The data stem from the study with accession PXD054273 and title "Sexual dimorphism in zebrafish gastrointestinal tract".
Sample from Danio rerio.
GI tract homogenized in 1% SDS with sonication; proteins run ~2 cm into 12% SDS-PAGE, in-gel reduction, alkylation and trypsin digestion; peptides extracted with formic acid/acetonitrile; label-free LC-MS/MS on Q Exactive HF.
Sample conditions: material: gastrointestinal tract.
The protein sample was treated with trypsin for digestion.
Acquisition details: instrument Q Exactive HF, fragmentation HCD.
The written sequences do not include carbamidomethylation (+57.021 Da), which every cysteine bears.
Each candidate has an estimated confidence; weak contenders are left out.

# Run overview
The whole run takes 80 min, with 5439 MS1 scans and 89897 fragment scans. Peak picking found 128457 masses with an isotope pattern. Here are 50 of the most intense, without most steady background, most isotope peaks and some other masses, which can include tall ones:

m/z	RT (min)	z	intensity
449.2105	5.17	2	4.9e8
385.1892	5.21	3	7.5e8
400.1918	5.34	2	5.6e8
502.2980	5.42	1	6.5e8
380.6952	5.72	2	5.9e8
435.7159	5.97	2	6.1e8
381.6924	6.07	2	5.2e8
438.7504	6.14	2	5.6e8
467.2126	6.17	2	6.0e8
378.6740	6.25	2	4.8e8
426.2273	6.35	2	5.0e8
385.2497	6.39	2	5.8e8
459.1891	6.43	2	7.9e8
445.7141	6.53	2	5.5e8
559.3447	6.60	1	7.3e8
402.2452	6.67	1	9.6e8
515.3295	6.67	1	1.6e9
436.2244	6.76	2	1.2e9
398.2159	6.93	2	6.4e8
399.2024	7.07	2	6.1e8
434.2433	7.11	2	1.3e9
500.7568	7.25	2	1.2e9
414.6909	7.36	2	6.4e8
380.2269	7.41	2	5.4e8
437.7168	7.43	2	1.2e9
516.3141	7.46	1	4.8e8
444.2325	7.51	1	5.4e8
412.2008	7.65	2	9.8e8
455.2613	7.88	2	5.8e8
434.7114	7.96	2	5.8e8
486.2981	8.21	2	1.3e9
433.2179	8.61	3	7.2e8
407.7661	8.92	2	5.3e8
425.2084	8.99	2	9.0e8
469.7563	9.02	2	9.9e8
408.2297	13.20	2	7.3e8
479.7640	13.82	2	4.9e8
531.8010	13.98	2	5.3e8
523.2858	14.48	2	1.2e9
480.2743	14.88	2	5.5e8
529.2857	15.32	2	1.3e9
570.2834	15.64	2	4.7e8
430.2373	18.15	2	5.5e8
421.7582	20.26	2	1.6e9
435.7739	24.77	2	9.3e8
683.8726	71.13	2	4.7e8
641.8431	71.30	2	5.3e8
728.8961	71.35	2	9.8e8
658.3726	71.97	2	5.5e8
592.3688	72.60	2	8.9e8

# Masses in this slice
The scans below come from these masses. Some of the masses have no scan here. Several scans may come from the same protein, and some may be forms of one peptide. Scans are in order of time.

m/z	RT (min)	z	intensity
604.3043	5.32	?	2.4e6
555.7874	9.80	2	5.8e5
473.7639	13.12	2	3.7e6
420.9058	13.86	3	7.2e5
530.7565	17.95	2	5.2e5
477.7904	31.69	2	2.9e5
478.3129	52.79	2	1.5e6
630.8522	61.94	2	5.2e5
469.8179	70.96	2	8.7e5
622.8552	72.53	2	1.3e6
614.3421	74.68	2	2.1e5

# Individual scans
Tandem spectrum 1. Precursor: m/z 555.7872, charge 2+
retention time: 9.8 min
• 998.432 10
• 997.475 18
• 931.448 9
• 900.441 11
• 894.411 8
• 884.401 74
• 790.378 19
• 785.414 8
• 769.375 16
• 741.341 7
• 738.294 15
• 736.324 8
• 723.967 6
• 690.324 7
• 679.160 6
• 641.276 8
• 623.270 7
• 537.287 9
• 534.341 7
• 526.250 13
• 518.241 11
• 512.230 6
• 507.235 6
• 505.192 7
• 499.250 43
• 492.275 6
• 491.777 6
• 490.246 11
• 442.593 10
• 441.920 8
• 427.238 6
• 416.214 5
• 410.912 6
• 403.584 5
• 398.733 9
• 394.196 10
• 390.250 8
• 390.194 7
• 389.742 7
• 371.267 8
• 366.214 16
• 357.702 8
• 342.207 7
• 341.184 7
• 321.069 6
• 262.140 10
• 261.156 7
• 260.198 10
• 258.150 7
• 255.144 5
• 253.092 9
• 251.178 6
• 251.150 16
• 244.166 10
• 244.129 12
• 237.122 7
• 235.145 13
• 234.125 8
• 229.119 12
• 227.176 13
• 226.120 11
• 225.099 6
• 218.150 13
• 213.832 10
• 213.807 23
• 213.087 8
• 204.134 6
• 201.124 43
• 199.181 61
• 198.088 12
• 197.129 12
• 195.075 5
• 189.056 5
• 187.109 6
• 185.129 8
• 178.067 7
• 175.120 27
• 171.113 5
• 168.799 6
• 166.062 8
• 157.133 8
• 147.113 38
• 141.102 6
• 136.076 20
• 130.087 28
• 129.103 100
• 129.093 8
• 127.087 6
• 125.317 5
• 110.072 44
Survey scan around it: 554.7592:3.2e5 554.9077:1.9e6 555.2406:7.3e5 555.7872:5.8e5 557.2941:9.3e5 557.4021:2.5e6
ID: IIDKDTYDK
Posterior probability: 99%
Ion assignments: 147.11 -> y1, 262.14 -> y2, 526.25 -> y4, 641.28 -> y5, 769.38 -> y6, 884.40 -> y7, 997.48 -> y8, 499.25 -> y8^2, 227.18 -> b2, 342.21 -> b3, 129.10 -> y1-H2O, 130.09 -> y1-NH3, 244.13 -> y2-H2O, 623.27 -> y5-H2O, 490.25 -> y8-H2O^2, 416.21 -> b7-H2O^2, 199.18 -> a2, 136.08 -> Y immonium

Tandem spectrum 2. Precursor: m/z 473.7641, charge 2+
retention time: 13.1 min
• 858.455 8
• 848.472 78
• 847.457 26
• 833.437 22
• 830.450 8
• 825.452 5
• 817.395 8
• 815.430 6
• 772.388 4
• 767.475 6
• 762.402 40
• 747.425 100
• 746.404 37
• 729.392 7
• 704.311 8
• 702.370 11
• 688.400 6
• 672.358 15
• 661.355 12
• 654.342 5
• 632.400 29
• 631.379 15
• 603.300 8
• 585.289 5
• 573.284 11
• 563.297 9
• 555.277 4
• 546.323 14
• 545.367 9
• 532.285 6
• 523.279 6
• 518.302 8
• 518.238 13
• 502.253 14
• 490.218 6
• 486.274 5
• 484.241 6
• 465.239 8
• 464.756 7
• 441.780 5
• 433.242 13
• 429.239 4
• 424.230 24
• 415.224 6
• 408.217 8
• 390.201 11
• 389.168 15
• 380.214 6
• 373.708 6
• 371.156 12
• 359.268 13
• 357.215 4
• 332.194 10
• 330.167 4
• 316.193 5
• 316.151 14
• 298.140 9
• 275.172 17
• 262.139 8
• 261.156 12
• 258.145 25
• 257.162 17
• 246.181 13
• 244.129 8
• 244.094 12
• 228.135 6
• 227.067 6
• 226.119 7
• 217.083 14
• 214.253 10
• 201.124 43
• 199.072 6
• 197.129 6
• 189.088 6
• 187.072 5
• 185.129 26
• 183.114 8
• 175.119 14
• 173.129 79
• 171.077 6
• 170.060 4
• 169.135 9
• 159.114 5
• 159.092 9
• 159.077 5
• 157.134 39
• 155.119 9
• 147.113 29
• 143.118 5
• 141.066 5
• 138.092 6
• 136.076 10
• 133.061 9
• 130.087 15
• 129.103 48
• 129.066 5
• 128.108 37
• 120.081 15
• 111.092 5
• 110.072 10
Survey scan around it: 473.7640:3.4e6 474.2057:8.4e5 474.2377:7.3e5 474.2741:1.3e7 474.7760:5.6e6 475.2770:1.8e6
ID: LATDLTANK
Posterior probability: 99%
Ion assignments: 147.11 -> y1, 261.16 -> y2, 332.19 -> y3, 433.24 -> y4, 546.32 -> y5, 661.36 -> y6, 762.40 -> y7, 833.44 -> y8, 185.13 -> b2, 129.10 -> y1-H2O, 130.09 -> y1-NH3, 244.13 -> y2-NH3, 815.43 -> y8-H2O, 408.22 -> y8-H2O^2, 157.13 -> a2, 464.76 -> prec-H2O^2
Likely also present: VTDSSVIVK (2+), giving 201.12 -> b2, 246.18 -> y2, 316.15 -> b3, 359.27 -> y3, 490.22 -> b5, 545.37 -> y5, 632.40 -> y6, 702.37 -> b7, 747.43 -> y7, 848.47 -> y8

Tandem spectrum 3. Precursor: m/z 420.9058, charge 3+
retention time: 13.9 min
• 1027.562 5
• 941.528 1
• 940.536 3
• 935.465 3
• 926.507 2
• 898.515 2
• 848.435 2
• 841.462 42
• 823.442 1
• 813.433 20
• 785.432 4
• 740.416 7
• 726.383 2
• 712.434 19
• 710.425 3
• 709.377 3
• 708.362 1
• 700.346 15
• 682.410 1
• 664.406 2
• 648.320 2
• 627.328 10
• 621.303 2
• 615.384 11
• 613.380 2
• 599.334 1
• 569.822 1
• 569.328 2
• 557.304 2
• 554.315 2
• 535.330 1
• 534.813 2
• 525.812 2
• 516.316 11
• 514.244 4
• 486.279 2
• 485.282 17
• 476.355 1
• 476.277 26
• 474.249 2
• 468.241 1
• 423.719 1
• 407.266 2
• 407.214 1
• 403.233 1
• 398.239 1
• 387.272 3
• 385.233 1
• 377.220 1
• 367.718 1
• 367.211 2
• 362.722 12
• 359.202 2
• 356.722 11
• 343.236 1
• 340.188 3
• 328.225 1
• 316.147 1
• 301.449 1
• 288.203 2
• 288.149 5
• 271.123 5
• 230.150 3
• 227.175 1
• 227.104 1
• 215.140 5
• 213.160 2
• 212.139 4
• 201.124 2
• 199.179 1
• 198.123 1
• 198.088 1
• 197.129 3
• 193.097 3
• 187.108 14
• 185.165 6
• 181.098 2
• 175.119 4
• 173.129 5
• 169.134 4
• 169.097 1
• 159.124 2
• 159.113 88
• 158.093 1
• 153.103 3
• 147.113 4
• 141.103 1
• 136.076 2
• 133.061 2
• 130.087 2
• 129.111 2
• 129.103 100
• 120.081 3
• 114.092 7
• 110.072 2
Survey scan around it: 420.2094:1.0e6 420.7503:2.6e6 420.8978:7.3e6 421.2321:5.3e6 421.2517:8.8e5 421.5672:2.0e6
ID: IVISTVDEKEK
Posterior probability: 45%
Ion assignments: 147.11 -> y1, 648.32 -> y5, 848.44 -> y7, 935.47 -> y8, 468.24 -> y8^2, 213.16 -> b2, 129.10 -> y1-H2O, 130.09 -> y1-NH3, 316.15 -> y5-NH3^2, 185.17 -> a2

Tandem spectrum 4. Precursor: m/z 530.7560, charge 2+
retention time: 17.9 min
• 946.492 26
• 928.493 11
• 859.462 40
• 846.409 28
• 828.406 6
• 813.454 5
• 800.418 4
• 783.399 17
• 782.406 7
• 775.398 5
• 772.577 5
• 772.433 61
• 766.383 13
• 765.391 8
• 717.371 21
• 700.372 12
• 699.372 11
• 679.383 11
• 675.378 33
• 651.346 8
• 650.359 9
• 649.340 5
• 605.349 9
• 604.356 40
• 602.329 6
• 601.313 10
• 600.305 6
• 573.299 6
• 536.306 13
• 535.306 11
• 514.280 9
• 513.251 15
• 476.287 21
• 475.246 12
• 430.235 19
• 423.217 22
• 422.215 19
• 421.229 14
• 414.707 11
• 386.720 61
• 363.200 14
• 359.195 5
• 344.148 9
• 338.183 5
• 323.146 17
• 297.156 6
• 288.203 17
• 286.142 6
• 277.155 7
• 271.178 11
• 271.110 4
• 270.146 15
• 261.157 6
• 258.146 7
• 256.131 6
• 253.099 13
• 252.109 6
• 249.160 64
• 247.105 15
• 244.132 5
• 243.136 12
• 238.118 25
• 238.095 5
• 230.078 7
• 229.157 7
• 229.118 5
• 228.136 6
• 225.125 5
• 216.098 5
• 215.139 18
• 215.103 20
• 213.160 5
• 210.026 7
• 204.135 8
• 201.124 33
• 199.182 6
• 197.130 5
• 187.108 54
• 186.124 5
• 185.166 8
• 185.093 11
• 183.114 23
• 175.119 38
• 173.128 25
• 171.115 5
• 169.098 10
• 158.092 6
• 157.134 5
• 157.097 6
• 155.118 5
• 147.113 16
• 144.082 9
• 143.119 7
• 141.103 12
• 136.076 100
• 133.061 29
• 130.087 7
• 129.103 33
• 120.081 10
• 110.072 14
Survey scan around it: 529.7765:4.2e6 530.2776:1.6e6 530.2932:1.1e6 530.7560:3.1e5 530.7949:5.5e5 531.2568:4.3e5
ID: DVELEHYR
Posterior probability: 65%
Ion assignments: 175.12 -> y1, 338.18 -> y2, 475.25 -> y3, 717.37 -> y5, 846.41 -> y6, 215.10 -> b2, 344.15 -> b3, 158.09 -> y1-NH3, 828.41 -> y6-H2O, 414.71 -> y6-H2O^2, 187.11 -> a2, 110.07 -> H immonium, 136.08 -> Y immonium
Likely also present: LSSPAQLTSR (2+), giving 201.12 -> b2, 363.20 -> y3, 476.29 -> y4, 675.38 -> y6, 772.43 -> y7, 859.46 -> y8, 946.49 -> y9

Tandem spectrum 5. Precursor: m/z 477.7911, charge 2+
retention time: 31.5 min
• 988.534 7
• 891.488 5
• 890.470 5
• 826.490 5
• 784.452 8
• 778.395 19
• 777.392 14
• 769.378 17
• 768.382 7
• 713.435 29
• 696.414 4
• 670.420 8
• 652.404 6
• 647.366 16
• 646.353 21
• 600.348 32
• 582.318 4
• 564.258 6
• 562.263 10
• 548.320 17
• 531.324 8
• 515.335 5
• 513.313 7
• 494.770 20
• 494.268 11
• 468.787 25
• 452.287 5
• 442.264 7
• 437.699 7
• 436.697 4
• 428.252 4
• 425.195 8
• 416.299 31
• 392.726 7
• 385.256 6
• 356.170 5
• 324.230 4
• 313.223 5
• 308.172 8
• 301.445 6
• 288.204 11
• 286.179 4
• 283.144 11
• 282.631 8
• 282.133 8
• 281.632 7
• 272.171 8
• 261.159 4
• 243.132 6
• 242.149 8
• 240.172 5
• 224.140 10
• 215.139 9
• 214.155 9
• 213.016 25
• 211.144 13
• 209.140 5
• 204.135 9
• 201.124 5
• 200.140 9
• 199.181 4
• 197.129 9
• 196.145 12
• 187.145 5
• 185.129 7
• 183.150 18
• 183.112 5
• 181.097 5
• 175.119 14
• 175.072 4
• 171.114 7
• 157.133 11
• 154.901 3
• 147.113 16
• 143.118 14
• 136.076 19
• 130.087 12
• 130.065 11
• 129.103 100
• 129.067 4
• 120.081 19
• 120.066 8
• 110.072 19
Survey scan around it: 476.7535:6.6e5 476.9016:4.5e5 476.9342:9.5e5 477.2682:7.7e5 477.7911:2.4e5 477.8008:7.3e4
ID: QLISQLPR
Posterior probability: 99%
Ion assignments: 175.12 -> y1, 272.17 -> y2, 385.26 -> y3, 513.31 -> y4, 600.35 -> y5, 713.44 -> y6, 242.15 -> b2, 442.26 -> b4, 224.14 -> b2-H2O, 214.16 -> a2, 468.79 -> prec-H2O^2

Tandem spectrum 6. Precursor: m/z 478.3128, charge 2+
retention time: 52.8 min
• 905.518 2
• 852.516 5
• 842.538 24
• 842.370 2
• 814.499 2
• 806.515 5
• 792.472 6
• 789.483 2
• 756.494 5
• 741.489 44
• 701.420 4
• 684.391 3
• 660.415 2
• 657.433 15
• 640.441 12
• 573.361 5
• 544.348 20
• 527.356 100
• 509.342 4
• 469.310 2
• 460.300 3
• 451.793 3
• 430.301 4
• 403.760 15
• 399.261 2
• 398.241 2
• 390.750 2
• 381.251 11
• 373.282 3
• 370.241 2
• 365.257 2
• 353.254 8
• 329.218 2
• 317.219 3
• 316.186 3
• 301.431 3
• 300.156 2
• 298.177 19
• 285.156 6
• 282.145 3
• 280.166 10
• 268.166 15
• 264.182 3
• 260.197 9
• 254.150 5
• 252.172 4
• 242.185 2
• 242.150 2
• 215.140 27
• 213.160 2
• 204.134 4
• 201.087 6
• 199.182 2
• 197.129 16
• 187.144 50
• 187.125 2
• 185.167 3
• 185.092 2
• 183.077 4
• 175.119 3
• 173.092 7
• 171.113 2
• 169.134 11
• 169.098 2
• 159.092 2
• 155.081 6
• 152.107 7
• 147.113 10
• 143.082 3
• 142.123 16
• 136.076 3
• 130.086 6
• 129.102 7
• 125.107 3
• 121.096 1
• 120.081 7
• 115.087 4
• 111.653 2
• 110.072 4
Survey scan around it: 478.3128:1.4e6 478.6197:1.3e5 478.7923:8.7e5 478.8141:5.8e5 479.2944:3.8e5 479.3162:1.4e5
ID: LTTIPGLLK
Posterior probability: 99%
Ion assignments: 147.11 -> y1, 260.20 -> y2, 373.28 -> y3, 430.30 -> y4, 527.36 -> y5, 264.18 -> y5^2, 640.44 -> y6, 741.49 -> y7, 842.54 -> y8, 215.14 -> b2, 316.19 -> b3, 129.10 -> y1-H2O, 130.09 -> y1-NH3, 242.19 -> y2-H2O, 197.13 -> b2-H2O, 298.18 -> b3-H2O, 187.14 -> a2, 469.31 -> prec-H2O^2, 155.08 -> internal PG, 171.11 -> internal GL, 268.17 -> internal IPG, 381.25 -> internal IPGL

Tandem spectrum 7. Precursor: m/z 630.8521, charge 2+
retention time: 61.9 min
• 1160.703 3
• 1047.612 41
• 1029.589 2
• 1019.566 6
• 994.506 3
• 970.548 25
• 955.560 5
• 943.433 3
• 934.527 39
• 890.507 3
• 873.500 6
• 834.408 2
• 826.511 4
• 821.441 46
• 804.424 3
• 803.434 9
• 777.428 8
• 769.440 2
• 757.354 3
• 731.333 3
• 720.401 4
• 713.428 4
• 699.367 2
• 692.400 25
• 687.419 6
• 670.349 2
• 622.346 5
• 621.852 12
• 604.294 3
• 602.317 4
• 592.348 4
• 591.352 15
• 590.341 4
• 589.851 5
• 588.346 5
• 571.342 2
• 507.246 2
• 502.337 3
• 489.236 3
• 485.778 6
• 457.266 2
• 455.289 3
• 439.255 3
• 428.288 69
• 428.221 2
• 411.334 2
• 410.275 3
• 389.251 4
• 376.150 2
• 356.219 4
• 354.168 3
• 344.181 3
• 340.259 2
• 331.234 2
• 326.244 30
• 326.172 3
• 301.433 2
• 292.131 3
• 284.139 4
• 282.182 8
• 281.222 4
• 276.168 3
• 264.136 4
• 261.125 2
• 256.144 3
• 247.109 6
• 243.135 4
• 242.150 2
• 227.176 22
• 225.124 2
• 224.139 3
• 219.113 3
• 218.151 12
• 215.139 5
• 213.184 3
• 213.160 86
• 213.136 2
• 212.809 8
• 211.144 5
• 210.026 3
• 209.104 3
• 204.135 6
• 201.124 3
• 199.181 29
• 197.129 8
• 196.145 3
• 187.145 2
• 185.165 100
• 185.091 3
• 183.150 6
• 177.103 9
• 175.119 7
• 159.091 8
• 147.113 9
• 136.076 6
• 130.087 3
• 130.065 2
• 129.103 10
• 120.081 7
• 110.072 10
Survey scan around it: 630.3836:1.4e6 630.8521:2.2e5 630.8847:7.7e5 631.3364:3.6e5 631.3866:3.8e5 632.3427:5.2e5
ID: QLEIM[Oxidation]QILTR
Posterior probability: 90%
Ion assignments: 175.12 -> y1, 276.17 -> y2, 389.25 -> y3, 502.34 -> y4, 777.43 -> y6, 890.51 -> y7, 1019.57 -> y8, 242.15 -> b2, 713.43 -> y6-CH4SO, 826.51 -> y7-CH4SO, 873.50 -> y7-NH3, 955.56 -> y8-CH4SO, 224.14 -> b2-H2O, 225.12 -> b2-NH3, 354.17 -> b3-NH3, 621.85 -> prec-H2O^2, 622.35 -> prec-NH3^2
Likely also present: VILLETYPIAK (2+), giving 147.11 -> y1, 213.16 -> b2, 218.15 -> y2, 326.24 -> b3, 331.23 -> y3, 428.29 -> y4, 591.35 -> y5, 692.40 -> y6, 821.44 -> y7, 934.53 -> y8, 1047.61 -> y9

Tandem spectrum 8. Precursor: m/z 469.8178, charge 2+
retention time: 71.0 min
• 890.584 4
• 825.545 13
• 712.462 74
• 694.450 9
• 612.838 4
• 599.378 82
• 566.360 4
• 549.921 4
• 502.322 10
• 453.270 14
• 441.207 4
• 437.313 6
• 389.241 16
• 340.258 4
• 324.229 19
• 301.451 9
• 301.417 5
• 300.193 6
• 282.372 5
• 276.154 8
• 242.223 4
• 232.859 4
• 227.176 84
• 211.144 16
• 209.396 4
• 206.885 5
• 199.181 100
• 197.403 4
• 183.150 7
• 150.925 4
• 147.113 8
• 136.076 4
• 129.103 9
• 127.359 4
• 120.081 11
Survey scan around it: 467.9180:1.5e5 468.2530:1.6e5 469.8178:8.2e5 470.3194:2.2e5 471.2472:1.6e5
ID: LLLPLLEK
Posterior probability: 99%
Ion assignments: 147.11 -> y1, 276.15 -> y2, 389.24 -> y3, 502.32 -> y4, 599.38 -> y5, 300.19 -> y5^2, 712.46 -> y6, 825.55 -> y7, 227.18 -> b2, 340.26 -> b3, 437.31 -> b4, 129.10 -> y1-H2O, 694.45 -> y6-H2O, 199.18 -> a2, 183.15 -> internal LP-CO, 211.14 -> internal LP, 324.23 -> internal LLP, 453.27 -> internal PLLE

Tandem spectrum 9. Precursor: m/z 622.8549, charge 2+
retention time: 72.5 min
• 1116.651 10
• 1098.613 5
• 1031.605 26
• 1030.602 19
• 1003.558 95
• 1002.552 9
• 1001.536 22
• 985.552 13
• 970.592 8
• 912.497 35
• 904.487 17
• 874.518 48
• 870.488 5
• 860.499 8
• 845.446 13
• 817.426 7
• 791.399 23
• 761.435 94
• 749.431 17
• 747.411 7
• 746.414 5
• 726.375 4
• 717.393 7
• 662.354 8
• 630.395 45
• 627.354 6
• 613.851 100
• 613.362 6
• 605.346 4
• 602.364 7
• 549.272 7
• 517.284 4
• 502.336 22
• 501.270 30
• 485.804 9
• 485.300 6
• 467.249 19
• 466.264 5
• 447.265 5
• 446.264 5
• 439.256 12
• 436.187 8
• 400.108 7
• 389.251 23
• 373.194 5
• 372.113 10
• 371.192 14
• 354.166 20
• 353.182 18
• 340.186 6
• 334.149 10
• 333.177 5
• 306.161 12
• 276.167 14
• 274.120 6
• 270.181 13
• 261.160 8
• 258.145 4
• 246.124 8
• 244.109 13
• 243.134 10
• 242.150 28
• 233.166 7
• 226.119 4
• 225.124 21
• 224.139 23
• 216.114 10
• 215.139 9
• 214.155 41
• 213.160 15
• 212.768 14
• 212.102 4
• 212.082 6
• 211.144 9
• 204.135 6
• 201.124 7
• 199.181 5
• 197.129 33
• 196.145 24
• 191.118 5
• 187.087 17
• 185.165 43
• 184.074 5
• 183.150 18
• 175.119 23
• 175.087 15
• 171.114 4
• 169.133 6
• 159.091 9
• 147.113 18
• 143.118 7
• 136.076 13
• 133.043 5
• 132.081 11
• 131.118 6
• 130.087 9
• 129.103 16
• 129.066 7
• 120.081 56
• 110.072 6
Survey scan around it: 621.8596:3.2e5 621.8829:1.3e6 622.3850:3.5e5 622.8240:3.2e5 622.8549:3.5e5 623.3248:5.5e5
Compared with scan 7, the neutral mass is about 15.99 Da lighter. Recurring here: that scan's b2, y1, y2, y3 and y4. Moved by the same mass: scan 7's y6 to 761.44, y7 to 874.52, y8 to 1003.56.
ID: QLEIMQILTR
Posterior probability: 99%
Ion assignments: 175.12 -> y1, 276.17 -> y2, 389.25 -> y3, 502.34 -> y4, 630.40 -> y5, 761.44 -> y6, 874.52 -> y7, 1003.56 -> y8, 1116.65 -> y9, 242.15 -> b2, 371.19 -> b3, 613.36 -> y5-NH3, 985.55 -> y8-H2O, 224.14 -> b2-H2O, 225.12 -> b2-NH3, 353.18 -> b3-H2O, 354.17 -> b3-NH3, 466.26 -> b4-H2O, 467.25 -> b4-NH3, 214.16 -> a2, 613.85 -> prec-H2O^2, 197.13 -> internal LT-H2O, 215.14 -> internal LT, 243.13 -> internal LE, 373.19 -> internal IMQ
Likely also present: GWPLELLCEK (2+), giving 147.11 -> y1, 244.11 -> b2, 436.19 -> y3, 549.27 -> y4, 662.35 -> y5, 791.40 -> y6, 904.49 -> y7, 1001.54 -> y8

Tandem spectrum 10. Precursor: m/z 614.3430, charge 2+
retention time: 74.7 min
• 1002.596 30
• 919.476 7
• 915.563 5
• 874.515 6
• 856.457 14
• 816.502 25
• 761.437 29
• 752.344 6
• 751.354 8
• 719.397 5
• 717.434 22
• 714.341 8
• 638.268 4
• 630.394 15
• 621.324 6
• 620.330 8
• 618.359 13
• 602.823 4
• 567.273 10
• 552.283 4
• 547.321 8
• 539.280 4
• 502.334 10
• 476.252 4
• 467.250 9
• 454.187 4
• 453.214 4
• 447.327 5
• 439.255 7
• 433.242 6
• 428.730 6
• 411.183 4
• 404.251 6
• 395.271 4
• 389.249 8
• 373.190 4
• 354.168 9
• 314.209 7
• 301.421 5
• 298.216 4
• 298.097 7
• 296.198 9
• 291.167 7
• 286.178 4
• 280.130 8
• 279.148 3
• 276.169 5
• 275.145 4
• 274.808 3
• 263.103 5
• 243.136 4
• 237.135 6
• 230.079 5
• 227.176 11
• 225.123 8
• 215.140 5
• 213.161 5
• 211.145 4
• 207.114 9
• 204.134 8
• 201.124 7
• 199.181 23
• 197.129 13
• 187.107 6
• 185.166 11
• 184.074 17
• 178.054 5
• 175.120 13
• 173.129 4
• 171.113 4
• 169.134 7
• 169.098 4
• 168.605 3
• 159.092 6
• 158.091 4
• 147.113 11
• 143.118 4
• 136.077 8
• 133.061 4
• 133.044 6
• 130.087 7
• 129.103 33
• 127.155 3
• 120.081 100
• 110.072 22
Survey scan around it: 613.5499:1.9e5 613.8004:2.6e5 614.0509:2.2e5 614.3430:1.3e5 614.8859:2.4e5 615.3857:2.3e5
Against scan 9, this peptide measures about 17.02 Da lighter. Recurring here: scan 9's y1, y2, y3, y4, y5, y6 and y7. Shifted by that mass: scan 9's b2 to 225.12, b3 to 354.17.
ID: [Gln->pyro-Glu]-QLEIMQILTR
Posterior probability: 99%
Ion assignments: 175.12 -> y1, 276.17 -> y2, 389.25 -> y3, 502.33 -> y4, 630.39 -> y5, 761.44 -> y6, 874.52 -> y7, 225.12 -> b2, 354.17 -> b3, 467.25 -> b4, 158.09 -> y1-NH3, 207.11 -> b2-H2O, 197.13 -> a2, 439.26 -> a4
Likely also present: LLSVVVAALTSR (2+), giving 227.18 -> b2, 314.21 -> b3, 547.32 -> y5, 618.36 -> y6, 915.56 -> y9, 1002.60 -> y10

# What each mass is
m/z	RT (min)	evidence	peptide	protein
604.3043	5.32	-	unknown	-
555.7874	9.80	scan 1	IIDKDTYDK	pleca
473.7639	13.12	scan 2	LATDLTANK	asap2b
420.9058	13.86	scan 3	IVISTVDEKEK (only a guess)	pleca, if the peptide is right
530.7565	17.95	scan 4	DVELEHYR (uncertain)	pleca, if the peptide is right
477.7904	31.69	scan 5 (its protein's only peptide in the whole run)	QLISQLPR	ocrl (rests on one peptide)
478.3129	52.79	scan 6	LTTIPGLLK	Myeloid-associated differentiation marker (A0AC58J1E3)
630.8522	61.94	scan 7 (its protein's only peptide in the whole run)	QLEIM[Oxidation]QILTR	casp7 (rests on one peptide)
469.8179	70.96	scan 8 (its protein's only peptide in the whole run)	LLLPLLEK	ranbp2 (rests on one peptide)
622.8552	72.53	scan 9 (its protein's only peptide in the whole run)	QLEIMQILTR	casp7 (rests on one peptide)
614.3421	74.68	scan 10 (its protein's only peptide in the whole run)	[Gln->pyro-Glu]-QLEIMQILTR	casp7 (rests on one peptide)